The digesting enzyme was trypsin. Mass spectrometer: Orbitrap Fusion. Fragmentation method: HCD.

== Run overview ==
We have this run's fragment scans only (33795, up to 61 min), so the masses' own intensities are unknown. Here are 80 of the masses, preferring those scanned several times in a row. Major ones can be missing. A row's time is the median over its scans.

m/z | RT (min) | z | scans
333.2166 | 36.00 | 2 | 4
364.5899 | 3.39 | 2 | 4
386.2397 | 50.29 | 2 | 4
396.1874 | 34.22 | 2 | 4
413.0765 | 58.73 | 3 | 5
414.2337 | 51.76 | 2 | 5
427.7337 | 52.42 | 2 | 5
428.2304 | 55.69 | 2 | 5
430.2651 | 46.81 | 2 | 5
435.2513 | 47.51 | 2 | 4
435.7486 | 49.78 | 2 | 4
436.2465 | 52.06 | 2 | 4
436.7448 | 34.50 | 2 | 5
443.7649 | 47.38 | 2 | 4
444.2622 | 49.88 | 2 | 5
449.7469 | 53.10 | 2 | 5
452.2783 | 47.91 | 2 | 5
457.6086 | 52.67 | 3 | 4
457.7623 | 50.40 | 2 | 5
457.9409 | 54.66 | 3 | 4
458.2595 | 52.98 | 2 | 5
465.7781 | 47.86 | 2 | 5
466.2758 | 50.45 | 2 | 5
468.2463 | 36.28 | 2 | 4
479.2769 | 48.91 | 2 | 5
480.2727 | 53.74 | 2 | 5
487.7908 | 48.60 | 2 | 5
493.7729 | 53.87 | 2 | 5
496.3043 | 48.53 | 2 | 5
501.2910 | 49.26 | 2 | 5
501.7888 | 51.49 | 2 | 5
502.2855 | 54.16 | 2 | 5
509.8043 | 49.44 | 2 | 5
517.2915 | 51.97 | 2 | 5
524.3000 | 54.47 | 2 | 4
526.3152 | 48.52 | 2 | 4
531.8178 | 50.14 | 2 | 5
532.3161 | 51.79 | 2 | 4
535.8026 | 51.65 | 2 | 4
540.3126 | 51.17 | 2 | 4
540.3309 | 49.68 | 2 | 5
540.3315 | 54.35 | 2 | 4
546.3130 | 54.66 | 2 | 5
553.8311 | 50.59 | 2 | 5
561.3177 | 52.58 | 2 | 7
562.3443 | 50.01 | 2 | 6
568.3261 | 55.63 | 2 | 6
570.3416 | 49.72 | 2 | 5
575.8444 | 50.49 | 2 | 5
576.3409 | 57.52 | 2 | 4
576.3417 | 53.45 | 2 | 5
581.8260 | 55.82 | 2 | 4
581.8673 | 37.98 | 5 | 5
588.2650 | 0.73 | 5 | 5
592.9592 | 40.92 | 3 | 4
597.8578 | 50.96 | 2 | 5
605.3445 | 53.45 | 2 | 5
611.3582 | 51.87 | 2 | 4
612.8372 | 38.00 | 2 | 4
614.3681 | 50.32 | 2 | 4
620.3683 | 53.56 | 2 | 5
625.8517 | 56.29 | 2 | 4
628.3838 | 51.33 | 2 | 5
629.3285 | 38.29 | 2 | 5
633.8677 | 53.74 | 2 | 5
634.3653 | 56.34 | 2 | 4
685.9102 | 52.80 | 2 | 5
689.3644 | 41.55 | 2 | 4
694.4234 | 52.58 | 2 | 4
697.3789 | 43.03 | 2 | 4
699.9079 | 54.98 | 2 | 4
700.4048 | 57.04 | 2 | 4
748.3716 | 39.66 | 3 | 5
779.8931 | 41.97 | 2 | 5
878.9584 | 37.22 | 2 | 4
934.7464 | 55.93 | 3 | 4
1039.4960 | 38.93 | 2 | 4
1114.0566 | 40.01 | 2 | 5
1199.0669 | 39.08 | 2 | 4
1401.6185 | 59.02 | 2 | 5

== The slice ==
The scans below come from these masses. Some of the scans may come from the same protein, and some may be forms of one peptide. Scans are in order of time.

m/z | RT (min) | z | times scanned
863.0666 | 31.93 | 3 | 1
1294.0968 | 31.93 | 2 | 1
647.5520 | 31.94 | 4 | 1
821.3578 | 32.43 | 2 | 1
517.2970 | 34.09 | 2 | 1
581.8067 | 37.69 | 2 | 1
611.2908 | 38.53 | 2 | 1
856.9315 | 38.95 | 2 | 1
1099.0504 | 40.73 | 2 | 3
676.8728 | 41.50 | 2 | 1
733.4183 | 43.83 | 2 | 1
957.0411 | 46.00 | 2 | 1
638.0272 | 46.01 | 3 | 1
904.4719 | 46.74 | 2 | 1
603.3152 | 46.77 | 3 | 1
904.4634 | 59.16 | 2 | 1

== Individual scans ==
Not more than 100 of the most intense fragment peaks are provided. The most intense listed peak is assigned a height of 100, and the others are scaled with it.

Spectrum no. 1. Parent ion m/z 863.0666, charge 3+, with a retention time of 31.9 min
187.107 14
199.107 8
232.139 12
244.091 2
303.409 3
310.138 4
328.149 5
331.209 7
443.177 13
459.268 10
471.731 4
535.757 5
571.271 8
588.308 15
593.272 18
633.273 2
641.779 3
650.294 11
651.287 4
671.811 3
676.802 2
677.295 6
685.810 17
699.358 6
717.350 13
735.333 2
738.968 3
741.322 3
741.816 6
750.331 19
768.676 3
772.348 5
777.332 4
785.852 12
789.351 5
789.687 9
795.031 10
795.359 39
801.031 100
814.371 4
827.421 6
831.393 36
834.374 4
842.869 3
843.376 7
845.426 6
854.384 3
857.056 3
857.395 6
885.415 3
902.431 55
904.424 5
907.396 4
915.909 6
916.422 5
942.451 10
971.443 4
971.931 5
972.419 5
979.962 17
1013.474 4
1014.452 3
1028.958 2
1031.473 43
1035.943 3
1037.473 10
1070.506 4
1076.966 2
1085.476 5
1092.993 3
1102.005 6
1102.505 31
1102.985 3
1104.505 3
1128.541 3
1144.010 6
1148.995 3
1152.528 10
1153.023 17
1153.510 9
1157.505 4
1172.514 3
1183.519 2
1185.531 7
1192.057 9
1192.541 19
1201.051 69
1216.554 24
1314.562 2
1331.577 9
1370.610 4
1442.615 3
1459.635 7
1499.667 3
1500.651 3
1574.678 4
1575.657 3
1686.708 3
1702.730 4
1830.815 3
Peptide candidates:
1. SVPTEDKKQDQDNAEANEEQVGR, probability 0.99
Assigned peaks:
- b2, 187.11
- int(PT), 199.11
- y2, 232.14
- int(QD), 244.09
- int(PTE-18), 310.14
- int(PTE), 328.15
- y3, 331.21
- int(PTED), 443.18
- y4, 459.27
- int(PTEDK), 571.27
- y5, 588.31
- y6, 717.35
- y20(3+), 768.68
- y21(3+), 801.03
- y7-17, 814.37
- y7, 831.39
- b15-18(2+), 834.37
- y15-18(2+), 842.87
- b15(2+), 843.38
- precursor-18(3+), 857.06
- precursor-17(3+), 857.40
- y8-17, 885.42
- y8, 902.43
- y16-17(2+), 907.40
- y16(2+), 915.91
- y17-17(2+), 971.44
- y17(2+), 979.96
- y9-18, 1013.47
- y9-17, 1014.45
- y18-17(2+), 1028.96
- y9, 1031.47
- y18(2+), 1037.47
- y10-17, 1085.48
- y19-18(2+), 1092.99
- y19(2+), 1102.01
- y10, 1102.51
- b10, 1128.54
- y20-17(2+), 1144.01
- y20(2+), 1152.53
- y20(2+) isotope, 1153.02
- y21-17(2+), 1192.54
- y21(2+), 1201.05
- y11, 1216.55
- y12-17, 1314.56
- y12, 1331.58
- y13-17, 1442.62
- y13, 1459.64
- y14, 1574.68
- y15, 1702.73
- y16, 1830.82

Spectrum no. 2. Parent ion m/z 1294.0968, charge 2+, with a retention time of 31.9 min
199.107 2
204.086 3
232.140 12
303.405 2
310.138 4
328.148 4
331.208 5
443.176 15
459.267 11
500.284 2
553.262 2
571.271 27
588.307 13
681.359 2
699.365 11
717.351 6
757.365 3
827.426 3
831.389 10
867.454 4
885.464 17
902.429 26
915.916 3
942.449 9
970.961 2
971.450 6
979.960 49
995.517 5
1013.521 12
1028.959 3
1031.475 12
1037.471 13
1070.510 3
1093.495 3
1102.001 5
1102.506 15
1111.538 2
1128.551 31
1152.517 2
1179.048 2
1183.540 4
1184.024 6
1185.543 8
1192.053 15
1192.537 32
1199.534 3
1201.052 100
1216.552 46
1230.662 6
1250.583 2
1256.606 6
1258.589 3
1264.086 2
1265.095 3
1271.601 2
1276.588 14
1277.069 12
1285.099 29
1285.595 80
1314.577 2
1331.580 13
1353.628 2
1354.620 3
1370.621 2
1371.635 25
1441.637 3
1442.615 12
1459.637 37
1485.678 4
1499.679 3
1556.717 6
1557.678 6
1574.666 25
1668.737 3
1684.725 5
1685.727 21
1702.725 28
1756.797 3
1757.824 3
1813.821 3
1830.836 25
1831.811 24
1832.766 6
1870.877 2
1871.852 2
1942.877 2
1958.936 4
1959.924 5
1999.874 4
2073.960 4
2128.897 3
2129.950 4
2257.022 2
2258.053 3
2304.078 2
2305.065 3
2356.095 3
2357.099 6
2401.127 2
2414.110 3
Same neutral mass as scan 1, in a different charge state and at about the same time. Recurring here: scan 1's y15, y16, y16(2+), y17(2+), y18(2+), y19(2+), y20(2+) and y21(2+).
Peptide candidates:
1. SVPTEDKKQDQDNAEANEEQVGR, probability 0.99
Assigned peaks:
- int(PT), 199.11
- y2, 232.14
- int(PTE-18), 310.14
- int(PTE), 328.15
- y3, 331.21
- int(PTED), 443.18
- y4, 459.27
- int(DKKQ), 500.28
- int(PTEDK), 571.27
- y5, 588.31
- int(PTEDKK), 699.37
- y6, 717.35
- b7, 757.37
- y7, 831.39
- b8-18, 867.45
- b8, 885.46
- y8, 902.43
- y16(2+), 915.92
- y17-18(2+), 970.96
- y17-17(2+), 971.45
- y17(2+), 979.96
- b9-18, 995.52
- b9, 1013.52
- y18-17(2+), 1028.96
- y9, 1031.48
- y18(2+), 1037.47
- y19-17(2+), 1093.50
- y19(2+), 1102.00
- y10, 1102.51
- b10-17, 1111.54
- b10, 1128.55
- y20(2+), 1152.52
- y21-18(2+), 1192.05
- y21-17(2+), 1192.54
- y11-17, 1199.53
- y21(2+), 1201.05
- y11, 1216.55
- y22(2+), 1250.58
- b11, 1256.61
- precursor-18(2+), 1285.10
- precursor-17(2+), 1285.60
- y12, 1331.58
- b12-18, 1353.63
- b12-17, 1354.62
- b12, 1371.64
- y13-18, 1441.64
- y13-17, 1442.62
- y13, 1459.64
- b13, 1485.68
- b14, 1556.72
- y14, 1574.67
- b15-17, 1668.74
- y15-18, 1684.73
- y15, 1702.73
- b16, 1756.80
- y16-17, 1813.82
- y16, 1830.84
- y17, 1958.94
- y17 isotope, 1959.92
- b18, 1999.87
- y18, 2073.96
- b19, 2128.90

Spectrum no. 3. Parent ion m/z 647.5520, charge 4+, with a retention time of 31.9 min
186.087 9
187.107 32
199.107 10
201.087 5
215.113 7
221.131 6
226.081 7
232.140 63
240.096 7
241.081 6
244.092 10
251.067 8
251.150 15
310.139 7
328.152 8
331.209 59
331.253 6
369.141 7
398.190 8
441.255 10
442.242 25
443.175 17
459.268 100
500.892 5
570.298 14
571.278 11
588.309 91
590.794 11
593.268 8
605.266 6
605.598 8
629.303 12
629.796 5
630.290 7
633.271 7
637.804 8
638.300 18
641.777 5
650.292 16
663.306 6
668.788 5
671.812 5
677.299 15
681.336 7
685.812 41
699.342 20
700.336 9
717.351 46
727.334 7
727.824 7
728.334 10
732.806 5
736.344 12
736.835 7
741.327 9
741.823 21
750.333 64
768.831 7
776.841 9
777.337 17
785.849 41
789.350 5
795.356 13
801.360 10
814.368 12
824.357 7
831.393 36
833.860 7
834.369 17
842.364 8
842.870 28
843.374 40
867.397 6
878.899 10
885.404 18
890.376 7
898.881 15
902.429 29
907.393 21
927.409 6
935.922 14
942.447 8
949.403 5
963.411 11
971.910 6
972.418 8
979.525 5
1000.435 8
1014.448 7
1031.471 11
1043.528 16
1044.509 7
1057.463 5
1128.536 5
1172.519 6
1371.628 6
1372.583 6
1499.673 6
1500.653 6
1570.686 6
Same neutral mass as scan 2, in a different charge state and at about the same time. Recurring here: that scan's y2, y3, y4, y5, y6, y7, y8 and y9.
Peptide candidates:
1. SVPTEDKKQDQDNAEANEEQVGR, probability 0.99
Assigned peaks:
- int(NA), 186.09
- b2, 187.11
- int(PT), 199.11
- int(AE), 201.09
- y2-17, 215.11
- y2, 232.14
- int(QD), 244.09
- int(PTE-18), 310.14
- int(PTE), 328.15
- y3, 331.21
- y4-18, 441.26
- y4-17, 442.24
- int(PTED), 443.18
- y4, 459.27
- y5-18, 570.30
- y5-17, 571.28
- y5, 588.31
- y6-18, 699.34
- y6, 717.35
- y7-17, 814.37
- y7, 831.39
- b15-18(2+), 834.37
- b15(2+), 843.37
- b16(2+), 878.90
- y8-17, 885.40
- y8, 902.43
- y16-17(2+), 907.39
- b17-17(2+), 927.41
- b17(2+), 935.92
- b18(2+), 1000.44
- y9-17, 1014.45
- y9, 1031.47
- b12, 1371.63

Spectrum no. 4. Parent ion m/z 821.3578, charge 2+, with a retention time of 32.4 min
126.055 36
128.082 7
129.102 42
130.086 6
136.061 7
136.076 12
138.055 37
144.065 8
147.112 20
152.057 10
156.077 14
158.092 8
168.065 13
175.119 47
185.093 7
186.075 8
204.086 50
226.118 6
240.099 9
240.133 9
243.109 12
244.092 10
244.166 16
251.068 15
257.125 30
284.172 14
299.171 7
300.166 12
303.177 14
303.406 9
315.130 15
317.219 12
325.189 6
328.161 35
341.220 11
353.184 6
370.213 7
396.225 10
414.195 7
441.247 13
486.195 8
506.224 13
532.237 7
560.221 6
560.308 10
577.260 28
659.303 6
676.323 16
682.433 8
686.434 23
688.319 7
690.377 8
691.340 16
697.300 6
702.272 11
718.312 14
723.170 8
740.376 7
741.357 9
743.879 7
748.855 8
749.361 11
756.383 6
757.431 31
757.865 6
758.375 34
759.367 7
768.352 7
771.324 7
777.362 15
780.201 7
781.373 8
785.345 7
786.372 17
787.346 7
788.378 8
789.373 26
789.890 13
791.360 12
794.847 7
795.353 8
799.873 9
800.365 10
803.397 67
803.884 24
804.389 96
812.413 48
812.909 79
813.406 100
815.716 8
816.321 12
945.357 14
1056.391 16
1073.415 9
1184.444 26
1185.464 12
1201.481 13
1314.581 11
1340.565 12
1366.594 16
Peptide candidates:
1. AANALQQENSENESH, probability 0.90
Assigned peaks:
- y1, 156.08
- b3-17, 240.10
- y2, 243.11
- b3, 257.13
- a4, 300.17
- b4, 328.16
- b5, 441.25
- y4, 486.20
- y6, 702.27
- y7, 816.32
- y8, 945.36
- y9-17, 1056.39
- y9, 1073.42
- y10-17, 1184.44
- y10, 1201.48

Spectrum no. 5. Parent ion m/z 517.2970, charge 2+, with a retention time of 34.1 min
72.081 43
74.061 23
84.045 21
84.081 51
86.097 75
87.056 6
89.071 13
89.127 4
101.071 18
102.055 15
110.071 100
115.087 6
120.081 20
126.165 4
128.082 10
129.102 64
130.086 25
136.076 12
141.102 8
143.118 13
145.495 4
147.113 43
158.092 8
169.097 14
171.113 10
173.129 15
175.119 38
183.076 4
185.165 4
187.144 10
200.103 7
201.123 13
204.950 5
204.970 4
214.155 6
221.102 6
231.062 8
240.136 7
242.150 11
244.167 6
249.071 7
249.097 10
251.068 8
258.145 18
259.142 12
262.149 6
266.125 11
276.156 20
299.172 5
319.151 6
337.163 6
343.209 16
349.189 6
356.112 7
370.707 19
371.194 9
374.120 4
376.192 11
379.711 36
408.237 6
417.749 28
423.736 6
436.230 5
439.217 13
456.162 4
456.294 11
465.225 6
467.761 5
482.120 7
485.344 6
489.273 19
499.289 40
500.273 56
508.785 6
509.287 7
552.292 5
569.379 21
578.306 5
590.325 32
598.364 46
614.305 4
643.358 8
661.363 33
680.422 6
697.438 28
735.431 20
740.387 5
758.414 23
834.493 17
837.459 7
Peptide candidates:
1. AQHQLLPAR, probability 0.99
Assigned peaks:
- Imm-Q-17, 84.05
- Imm-L/I, 86.10
- Imm-Q, 101.07
- Imm-H, 110.07
- y1-17, 158.09
- y1, 175.12
- b2-17, 183.08
- b2, 200.10
- b3-18, 319.15
- b3, 337.16
- y3, 343.21
- y7(2+), 417.75
- y4, 456.29
- b4, 465.23
- precursor-17(2+), 508.79
- precursor-17(2+) isotope, 509.29
- y5, 569.38
- b5, 578.31
- y6, 697.44
- y7, 834.49

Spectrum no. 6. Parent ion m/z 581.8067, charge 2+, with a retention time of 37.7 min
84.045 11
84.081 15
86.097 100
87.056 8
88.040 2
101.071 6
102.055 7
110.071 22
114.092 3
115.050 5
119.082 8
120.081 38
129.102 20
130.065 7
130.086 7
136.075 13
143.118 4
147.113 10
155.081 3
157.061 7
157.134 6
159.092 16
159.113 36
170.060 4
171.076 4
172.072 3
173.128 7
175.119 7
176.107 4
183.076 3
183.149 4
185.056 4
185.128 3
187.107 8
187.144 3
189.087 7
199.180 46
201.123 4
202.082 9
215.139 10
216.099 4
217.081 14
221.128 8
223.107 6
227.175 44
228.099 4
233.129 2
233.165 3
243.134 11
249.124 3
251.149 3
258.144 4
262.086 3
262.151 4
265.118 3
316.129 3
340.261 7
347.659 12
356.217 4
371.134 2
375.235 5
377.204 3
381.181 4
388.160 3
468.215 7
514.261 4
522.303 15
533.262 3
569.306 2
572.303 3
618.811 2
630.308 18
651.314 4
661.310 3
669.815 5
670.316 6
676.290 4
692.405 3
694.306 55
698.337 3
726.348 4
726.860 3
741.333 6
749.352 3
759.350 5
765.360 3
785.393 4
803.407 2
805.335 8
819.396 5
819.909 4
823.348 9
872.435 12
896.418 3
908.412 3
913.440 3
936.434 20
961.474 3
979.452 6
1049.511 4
Peptide candidates:
1. ILLEPESM[Oxidation]SK, probability 0.99
Assigned peaks:
- Imm-E-18, 84.05
- Imm-K-17, 84.08
- Imm-L/I, 86.10
- Imm-E, 102.06
- y1-18, 129.10
- y1-17, 130.09
- y1, 147.11
- a2, 199.18
- b2, 227.18
- b3, 340.26
- y6(2+), 347.66
- int(LLE), 356.22
- y3, 381.18
- y4, 468.22
- y6-64, 630.31
- y6-18, 676.29
- y6, 694.31
- y7-64, 759.35
- y7-18, 805.34
- y7, 823.35
- y8-64, 872.44
- y8, 936.43
- y9, 1049.51

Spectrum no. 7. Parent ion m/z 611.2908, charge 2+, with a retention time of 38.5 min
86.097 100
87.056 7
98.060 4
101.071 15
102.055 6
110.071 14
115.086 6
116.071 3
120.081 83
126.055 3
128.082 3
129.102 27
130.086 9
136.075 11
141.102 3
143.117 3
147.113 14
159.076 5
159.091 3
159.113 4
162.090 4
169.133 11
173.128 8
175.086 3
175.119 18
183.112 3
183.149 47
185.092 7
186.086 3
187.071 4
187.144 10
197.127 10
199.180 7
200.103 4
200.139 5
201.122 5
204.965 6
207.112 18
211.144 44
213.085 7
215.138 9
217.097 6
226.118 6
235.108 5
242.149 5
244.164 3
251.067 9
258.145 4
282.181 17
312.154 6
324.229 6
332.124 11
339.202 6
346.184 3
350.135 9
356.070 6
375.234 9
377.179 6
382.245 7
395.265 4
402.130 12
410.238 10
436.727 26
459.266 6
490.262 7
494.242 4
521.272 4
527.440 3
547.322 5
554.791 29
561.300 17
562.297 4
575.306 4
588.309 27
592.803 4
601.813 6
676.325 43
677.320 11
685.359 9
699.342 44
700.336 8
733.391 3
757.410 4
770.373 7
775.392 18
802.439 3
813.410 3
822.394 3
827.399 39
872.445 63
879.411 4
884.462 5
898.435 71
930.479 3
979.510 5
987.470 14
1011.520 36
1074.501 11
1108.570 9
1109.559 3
Peptide candidates:
1. FSDPVDADSLR, probability 0.99
Assigned peaks:
- Imm-L/I, 86.10
- Imm-F, 120.08
- y1, 175.12
- a2, 207.11
- b2-18, 217.10
- b2, 235.11
- int(DPV), 312.15
- b3-18, 332.12
- b3, 350.14
- y3, 375.23
- y8(2+), 436.73
- y4, 490.26
- y9(2+), 494.24
- y5, 561.30
- y6, 676.33
- y7, 775.39
- y8, 872.45
- y9, 987.47
- y10, 1074.50

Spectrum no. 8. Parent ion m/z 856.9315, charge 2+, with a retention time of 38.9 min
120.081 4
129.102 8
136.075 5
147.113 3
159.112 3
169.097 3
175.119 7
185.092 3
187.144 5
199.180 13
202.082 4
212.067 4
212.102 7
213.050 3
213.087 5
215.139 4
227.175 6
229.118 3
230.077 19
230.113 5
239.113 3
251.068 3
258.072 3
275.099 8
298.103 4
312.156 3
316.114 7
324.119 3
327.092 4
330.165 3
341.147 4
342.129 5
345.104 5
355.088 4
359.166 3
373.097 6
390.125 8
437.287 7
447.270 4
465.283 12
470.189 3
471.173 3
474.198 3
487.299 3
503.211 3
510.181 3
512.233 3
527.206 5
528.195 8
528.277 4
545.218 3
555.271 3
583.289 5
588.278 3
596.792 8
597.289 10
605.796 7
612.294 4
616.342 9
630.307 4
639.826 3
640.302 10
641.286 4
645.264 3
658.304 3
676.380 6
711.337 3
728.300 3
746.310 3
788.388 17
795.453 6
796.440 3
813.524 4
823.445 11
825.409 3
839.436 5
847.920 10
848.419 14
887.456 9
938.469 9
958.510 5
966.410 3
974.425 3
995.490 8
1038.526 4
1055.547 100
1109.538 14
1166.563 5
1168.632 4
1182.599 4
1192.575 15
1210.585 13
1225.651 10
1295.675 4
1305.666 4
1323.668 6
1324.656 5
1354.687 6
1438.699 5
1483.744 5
Peptide candidates:
1. QTEEGLPAVGDEQLAR, probability 0.99
Assigned peaks:
- int(PA), 169.10
- y1, 175.12
- b2-18, 212.10
- b2-17, 213.09
- b2, 230.11
- int(EEG-18), 298.10
- int(EEG), 316.11
- b3-18, 341.15
- b3-17, 342.13
- b4-18, 470.19
- b4-17, 471.17
- y4, 487.30
- b5-18, 527.21
- b5-17, 528.20
- y10(2+), 528.28
- b5, 545.22
- y5, 616.34
- a6, 630.31
- b6, 658.30
- y7, 788.39
- precursor-18(2+), 847.92
- precursor-17(2+), 848.42
- y8, 887.46
- y10-17, 1038.53
- y10, 1055.55
- y11, 1168.63
- y12, 1225.65
- y13, 1354.69
- y14, 1483.74

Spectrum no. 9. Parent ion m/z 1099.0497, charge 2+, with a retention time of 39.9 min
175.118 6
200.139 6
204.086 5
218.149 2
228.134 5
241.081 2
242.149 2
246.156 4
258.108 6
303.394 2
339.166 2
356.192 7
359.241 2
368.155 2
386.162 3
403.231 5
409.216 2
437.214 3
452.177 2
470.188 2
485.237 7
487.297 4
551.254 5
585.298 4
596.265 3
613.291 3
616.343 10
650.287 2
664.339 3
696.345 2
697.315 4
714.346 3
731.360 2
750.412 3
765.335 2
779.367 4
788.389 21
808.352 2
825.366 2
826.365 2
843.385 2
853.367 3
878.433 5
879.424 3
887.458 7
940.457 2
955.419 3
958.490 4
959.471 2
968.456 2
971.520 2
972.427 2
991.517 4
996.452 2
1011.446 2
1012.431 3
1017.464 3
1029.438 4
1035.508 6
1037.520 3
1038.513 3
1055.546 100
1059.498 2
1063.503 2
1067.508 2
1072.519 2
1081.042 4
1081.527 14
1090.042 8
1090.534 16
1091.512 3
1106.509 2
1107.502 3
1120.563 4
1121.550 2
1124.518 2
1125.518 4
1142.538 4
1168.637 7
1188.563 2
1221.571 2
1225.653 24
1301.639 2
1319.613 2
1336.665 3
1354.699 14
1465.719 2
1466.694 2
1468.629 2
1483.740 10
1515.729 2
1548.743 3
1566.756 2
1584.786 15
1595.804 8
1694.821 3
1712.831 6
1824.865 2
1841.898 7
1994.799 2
Compared with scan 8, the neutral mass is about 484.24 Da heavier. The peaks in common include scan 8's y5, y7, y8, y10, y11, y12, y13 and y14. Shifted by that mass: that scan's b2 to 714.35 (b6 here), b5 to 1029.44 (b9 here), b6 to 1142.54 (b10 here).
Peptide candidates:
1. NLQEQTEEGLPAVGDEQLAR, probability 0.99
Assigned peaks:
- y1, 175.12
- a2, 200.14
- b2, 228.13
- int(LQ), 242.15
- y2, 246.16
- int(QE), 258.11
- b3-17, 339.17
- b3, 356.19
- y3, 359.24
- b4, 485.24
- y4, 487.30
- a5, 585.30
- b5-17, 596.27
- b5, 613.29
- y5, 616.34
- b6-17, 697.32
- b6, 714.35
- y6, 731.36
- y7, 788.39
- b7-18, 825.37
- b7-17, 826.37
- b7, 843.39
- y8, 887.46
- y9, 958.49
- b8, 972.43
- b9-18, 1011.45
- b9-17, 1012.43
- b9, 1029.44
- y10-17, 1038.51
- y10, 1055.55
- precursor-18(2+), 1090.04
- precursor-17(2+), 1090.53
- b10-18, 1124.52
- b10-17, 1125.52
- b10, 1142.54
- y11, 1168.64
- b11-18, 1221.57
- y12, 1225.65
- y13-18, 1336.67
- y13, 1354.70
- y14-18, 1465.72
- b14, 1466.69
- y14, 1483.74
- y15-18, 1566.76
- y15, 1584.79
- y16-18, 1694.82
- y16, 1712.83
- y17-17, 1824.87
- y17, 1841.90

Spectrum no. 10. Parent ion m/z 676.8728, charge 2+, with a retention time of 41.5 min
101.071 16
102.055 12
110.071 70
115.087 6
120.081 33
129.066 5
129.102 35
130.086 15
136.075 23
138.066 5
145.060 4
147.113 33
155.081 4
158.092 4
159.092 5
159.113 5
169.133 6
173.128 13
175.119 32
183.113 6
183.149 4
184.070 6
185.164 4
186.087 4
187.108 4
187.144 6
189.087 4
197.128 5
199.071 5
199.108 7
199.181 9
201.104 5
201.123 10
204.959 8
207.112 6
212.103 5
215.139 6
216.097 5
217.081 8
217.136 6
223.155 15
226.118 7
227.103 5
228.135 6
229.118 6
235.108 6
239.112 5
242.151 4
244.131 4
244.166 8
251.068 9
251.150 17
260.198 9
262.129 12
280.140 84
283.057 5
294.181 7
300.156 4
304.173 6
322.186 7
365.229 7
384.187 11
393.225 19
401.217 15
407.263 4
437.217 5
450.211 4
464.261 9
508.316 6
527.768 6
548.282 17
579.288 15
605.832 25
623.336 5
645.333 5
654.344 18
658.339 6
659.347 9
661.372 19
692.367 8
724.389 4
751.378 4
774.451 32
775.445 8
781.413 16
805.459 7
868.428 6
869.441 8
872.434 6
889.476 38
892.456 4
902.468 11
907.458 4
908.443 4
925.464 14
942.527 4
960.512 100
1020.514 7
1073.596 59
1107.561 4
Peptide candidates:
1. AAHLADIIFPER, probability 0.99
Assigned peaks:
- Imm-E, 102.06
- Imm-H, 110.07
- a2, 115.09
- Imm-F, 120.08
- y1-17, 158.09
- y1, 175.12
- int(PE-28), 199.11
- int(DI-28), 201.12
- int(HL-28), 223.16
- int(PE), 227.10
- int(DI), 229.12
- int(HL), 251.15
- b3-18, 262.13
- b3, 280.14
- int(LAD), 300.16
- int(AHL), 322.19
- a4, 365.23
- y3-17, 384.19
- b4, 393.23
- y3, 401.22
- int(HLAD), 437.22
- b5, 464.26
- y4, 548.28
- b6, 579.29
- y10(2+), 605.83
- y5, 661.37
- b7, 692.37
- y6, 774.45
- b8, 805.46
- y7, 889.48
- y8, 960.51
- y9, 1073.60

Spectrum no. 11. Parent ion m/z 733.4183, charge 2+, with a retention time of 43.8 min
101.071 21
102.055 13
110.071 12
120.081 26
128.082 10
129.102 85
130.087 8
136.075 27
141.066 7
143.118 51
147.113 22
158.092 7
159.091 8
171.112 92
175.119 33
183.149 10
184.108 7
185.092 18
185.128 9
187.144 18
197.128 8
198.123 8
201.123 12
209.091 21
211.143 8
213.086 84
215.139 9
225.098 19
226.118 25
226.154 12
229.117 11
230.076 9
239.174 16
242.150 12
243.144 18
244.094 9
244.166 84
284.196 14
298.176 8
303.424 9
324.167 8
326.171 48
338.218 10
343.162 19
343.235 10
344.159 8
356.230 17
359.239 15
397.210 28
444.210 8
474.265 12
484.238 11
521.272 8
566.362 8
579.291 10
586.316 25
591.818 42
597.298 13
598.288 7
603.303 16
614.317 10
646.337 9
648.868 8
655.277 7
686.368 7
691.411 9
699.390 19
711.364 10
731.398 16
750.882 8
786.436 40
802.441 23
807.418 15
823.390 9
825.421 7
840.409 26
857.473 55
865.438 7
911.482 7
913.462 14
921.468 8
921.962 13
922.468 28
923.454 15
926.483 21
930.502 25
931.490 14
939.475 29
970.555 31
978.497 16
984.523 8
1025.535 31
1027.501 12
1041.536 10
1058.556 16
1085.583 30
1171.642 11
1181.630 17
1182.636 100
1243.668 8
Peptide candidates:
1. AVIPDIASLNEVPK, probability 0.99
Assigned peaks:
- Imm-E, 102.06
- y1-18, 129.10
- y1-17, 130.09
- a2, 143.12
- y1, 147.11
- b2, 171.11
- y2-18, 226.15
- y2, 244.17
- b3, 284.20
- int(IPD), 326.17
- int(NEV), 343.16
- y3, 343.24
- int(PDIA), 397.21
- int(SLNE), 444.21
- int(PDIAS), 484.24
- y5, 586.32
- y11(2+), 591.82
- y7, 786.44
- y8, 857.47
- y9, 970.56
- y10, 1085.58
- y11, 1182.64

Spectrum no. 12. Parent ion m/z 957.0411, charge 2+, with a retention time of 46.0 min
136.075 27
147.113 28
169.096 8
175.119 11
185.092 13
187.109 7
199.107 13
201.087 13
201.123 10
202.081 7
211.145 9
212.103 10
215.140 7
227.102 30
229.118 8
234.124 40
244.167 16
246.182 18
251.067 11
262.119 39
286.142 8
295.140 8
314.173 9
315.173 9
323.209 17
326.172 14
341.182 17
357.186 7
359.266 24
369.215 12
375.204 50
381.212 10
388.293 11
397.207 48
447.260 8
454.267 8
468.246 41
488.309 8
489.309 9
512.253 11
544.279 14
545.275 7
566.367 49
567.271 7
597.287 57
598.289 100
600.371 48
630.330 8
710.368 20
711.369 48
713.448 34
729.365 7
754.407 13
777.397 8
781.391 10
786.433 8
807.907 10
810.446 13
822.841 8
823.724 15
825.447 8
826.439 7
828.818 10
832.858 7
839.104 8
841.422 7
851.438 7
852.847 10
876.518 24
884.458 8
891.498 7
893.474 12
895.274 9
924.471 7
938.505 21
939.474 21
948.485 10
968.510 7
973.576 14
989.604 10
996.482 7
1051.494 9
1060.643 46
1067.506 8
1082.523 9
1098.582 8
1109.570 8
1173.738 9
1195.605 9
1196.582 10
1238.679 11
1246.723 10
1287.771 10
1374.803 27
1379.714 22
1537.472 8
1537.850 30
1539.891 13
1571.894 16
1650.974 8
Peptide candidates:
1. NFLYSNIALYLPDKLK selected as M+1, probability 0.99
Assigned peaks:
- Imm-Y, 136.08
- y1, 147.11
- a2, 234.12
- b2, 262.12
- int(LPD), 326.17
- int(PDK), 341.18
- b3, 375.20
- y3, 388.29
- int(LPDK), 454.27
- y5, 600.37
- y6, 713.45
- y7, 876.52
- y8, 989.60
- y9, 1060.64
- y10, 1173.74
- y11, 1287.77
- y12, 1374.80
- y13, 1537.85

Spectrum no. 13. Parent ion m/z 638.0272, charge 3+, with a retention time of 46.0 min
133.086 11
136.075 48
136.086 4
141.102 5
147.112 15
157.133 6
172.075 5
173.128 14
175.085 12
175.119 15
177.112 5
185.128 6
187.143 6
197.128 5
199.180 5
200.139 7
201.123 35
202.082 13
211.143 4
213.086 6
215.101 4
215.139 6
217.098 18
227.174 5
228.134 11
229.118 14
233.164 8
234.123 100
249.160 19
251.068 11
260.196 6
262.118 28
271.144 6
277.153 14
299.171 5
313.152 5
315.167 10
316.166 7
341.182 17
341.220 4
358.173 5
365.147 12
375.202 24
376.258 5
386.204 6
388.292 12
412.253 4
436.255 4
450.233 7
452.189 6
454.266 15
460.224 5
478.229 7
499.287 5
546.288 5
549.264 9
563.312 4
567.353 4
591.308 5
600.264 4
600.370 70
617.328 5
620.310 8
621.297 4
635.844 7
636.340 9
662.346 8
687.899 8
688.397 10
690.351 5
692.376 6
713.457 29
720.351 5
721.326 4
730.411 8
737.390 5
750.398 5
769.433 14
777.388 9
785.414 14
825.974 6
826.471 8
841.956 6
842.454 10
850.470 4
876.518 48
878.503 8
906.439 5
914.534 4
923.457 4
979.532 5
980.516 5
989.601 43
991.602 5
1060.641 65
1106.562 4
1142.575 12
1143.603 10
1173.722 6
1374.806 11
Peptide candidates:
1. NFLYSNIALYLPDKLK, probability 0.99
Assigned peaks:
- Imm-Y, 136.08
- y1, 147.11
- int(IA-28), 157.13
- int(IA), 185.13
- int(NI-28), 200.14
- int(SN), 202.08
- int(LP), 211.14
- int(PD), 213.09
- int(NI), 228.13
- a2, 234.12
- int(LY-28), 249.16
- y2, 260.20
- b2, 262.12
- int(LY), 277.15
- int(NIA), 299.17
- int(SNI), 315.17
- int(PDK), 341.18
- b3-17, 358.17
- int(YSN), 365.15
- b3, 375.20
- int(SNIA), 386.20
- y3, 388.29
- int(NIAL), 412.25
- int(LPDK), 454.27
- int(LYSN), 478.23
- y5, 600.37
- y12(2+), 687.90
- y12(2+) isotope, 688.40
- y6, 713.46
- b6-18, 721.33
- y13(2+), 769.43
- y14(2+), 825.97
- y14(2+) isotope, 826.47
- y7, 876.52
- b8-17, 906.44
- b8, 923.46
- y8, 989.60
- y9, 1060.64
- y10, 1173.72
- y12, 1374.81

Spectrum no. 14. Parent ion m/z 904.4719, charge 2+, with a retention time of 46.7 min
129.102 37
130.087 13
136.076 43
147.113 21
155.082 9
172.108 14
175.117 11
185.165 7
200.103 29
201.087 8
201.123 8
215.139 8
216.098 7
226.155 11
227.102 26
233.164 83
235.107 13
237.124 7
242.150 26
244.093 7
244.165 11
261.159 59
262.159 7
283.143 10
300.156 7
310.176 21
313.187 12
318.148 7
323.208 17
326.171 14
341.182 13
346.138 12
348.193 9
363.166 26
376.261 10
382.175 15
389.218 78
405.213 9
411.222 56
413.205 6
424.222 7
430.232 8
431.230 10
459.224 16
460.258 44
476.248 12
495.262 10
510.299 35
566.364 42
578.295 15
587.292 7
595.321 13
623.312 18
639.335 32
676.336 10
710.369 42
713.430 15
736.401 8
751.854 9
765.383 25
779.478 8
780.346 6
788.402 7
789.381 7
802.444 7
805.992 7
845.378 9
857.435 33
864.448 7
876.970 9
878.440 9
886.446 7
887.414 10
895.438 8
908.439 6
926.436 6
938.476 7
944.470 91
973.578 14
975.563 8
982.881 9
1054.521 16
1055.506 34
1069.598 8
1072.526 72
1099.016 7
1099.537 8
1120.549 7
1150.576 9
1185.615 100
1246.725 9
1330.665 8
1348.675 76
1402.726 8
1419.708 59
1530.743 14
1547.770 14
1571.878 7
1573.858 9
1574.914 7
Peptide candidates:
1. FLQAYLQSFAEVTYK, probability 0.99
Assigned peaks:
- y1-18, 129.10
- y1-17, 130.09
- Imm-Y, 136.08
- y1, 147.11
- int(QA-28), 172.11
- int(QA), 200.10
- int(AE), 201.09
- int(VT), 201.12
- int(QS), 216.10
- a2, 233.16
- int(AY), 235.11
- int(LQ), 242.15
- b2, 261.16
- int(AEV), 300.16
- y2, 310.18
- int(LQA), 313.19
- int(AYL), 348.19
- int(QAY), 363.17
- b3, 389.22
- int(YLQ), 405.21
- y3, 411.22
- b4, 460.26
- int(LQAY), 476.25
- y4, 510.30
- a5, 595.32
- b5, 623.31
- y5, 639.34
- y6, 710.37
- b6, 736.40
- y13-18(2+), 765.38
- y7, 857.44
- b7, 864.45
- y8, 944.47
- y9-18, 1054.52
- y9-17, 1055.51
- y9, 1072.53
- y10, 1185.62
- y11-18, 1330.67
- y11, 1348.68
- y12, 1419.71
- y13-17, 1530.74
- y13, 1547.77

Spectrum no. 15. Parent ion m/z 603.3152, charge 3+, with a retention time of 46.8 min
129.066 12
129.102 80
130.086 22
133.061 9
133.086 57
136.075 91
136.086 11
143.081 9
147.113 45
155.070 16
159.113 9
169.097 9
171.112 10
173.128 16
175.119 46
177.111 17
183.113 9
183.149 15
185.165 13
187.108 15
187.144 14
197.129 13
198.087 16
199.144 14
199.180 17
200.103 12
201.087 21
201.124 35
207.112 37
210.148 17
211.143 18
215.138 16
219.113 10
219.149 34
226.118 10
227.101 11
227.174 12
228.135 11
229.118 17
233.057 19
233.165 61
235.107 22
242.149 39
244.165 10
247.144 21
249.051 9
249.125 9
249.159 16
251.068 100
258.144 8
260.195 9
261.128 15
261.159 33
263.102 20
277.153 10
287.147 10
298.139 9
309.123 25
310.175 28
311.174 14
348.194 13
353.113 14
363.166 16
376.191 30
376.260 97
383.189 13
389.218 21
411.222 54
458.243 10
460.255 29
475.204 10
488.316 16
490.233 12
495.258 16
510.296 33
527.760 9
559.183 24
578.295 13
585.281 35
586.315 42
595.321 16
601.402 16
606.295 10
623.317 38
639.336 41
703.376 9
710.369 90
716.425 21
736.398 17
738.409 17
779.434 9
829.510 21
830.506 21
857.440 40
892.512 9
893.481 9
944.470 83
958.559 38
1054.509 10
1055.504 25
The same neutral mass as scan 14, in a different charge state and at about the same time. The peaks in common include scan 14's y1, y2, y3, y4, y5, y6, y7 and y8.
Peptide candidates:
1. FLQAYLQSFAEVTYK, probability 0.99
Assigned peaks:
- y1-18, 129.10
- y1-17, 130.09
- Imm-Y, 136.08
- y1, 147.11
- a2, 233.17
- b2, 261.16
- y2, 310.18
- int(AYL), 348.19
- int(QAY), 363.17
- b3, 389.22
- y3, 411.22
- b4, 460.26
- y4, 510.30
- y9-18(2+), 527.76
- a5, 595.32
- b5-17, 606.30
- b5, 623.32
- y5, 639.34
- y6, 710.37
- b6, 736.40
- y7, 857.44
- y8, 944.47
- y9-18, 1054.51
- y9-17, 1055.50

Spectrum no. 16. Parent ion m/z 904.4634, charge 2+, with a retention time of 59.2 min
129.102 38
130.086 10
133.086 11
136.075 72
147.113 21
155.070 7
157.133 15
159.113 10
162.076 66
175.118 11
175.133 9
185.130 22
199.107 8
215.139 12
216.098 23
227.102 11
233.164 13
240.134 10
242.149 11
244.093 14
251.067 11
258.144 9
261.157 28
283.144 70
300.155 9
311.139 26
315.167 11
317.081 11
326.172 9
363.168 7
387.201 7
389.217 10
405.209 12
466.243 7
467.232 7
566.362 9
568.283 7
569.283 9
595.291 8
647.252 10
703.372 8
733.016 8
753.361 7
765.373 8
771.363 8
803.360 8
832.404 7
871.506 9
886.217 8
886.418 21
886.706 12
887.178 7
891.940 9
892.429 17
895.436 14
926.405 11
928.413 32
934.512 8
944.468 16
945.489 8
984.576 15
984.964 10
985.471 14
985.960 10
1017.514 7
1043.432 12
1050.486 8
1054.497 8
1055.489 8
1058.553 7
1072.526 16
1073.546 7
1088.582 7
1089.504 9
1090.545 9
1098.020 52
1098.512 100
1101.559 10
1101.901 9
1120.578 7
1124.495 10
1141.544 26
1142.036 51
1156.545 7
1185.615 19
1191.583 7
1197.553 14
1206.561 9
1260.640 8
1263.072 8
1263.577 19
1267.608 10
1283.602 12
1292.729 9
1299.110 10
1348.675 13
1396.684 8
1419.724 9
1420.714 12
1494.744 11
Same neutral mass as scan 15, at another charge, but 12 min later. The peaks in common include scan 15's b2, b3, y1 and y8.
Peptide candidates:
1. FLQAYLQSFAEVTYK, probability 0.99
Assigned peaks:
- y1-18, 129.10
- y1-17, 130.09
- Imm-Y, 136.08
- y1, 147.11
- a2, 233.16
- b2, 261.16
- b3, 389.22
- y13-18(2+), 765.37
- y8, 944.47
- y9-17, 1055.49
- y9, 1072.53
- y10, 1185.62
- y11, 1348.68
- y12, 1419.72

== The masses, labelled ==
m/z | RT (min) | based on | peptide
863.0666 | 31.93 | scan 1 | SVPTEDKKQDQDNAEANEEQVGR
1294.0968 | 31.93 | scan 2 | SVPTEDKKQDQDNAEANEEQVGR
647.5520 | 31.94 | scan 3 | SVPTEDKKQDQDNAEANEEQVGR
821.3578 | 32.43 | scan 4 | AANALQQENSENESH
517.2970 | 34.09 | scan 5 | AQHQLLPAR
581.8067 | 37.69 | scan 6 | ILLEPESM[Oxidation]SK
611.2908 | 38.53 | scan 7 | FSDPVDADSLR
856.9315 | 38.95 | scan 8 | QTEEGLPAVGDEQLAR
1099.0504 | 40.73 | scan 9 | NLQEQTEEGLPAVGDEQLAR
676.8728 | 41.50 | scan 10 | AAHLADIIFPER
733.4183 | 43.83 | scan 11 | AVIPDIASLNEVPK
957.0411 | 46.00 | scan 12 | NFLYSNIALYLPDKLK selected as M+1
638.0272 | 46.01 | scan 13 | NFLYSNIALYLPDKLK
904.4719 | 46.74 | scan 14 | FLQAYLQSFAEVTYK
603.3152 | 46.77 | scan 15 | FLQAYLQSFAEVTYK
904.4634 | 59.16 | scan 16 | FLQAYLQSFAEVTYK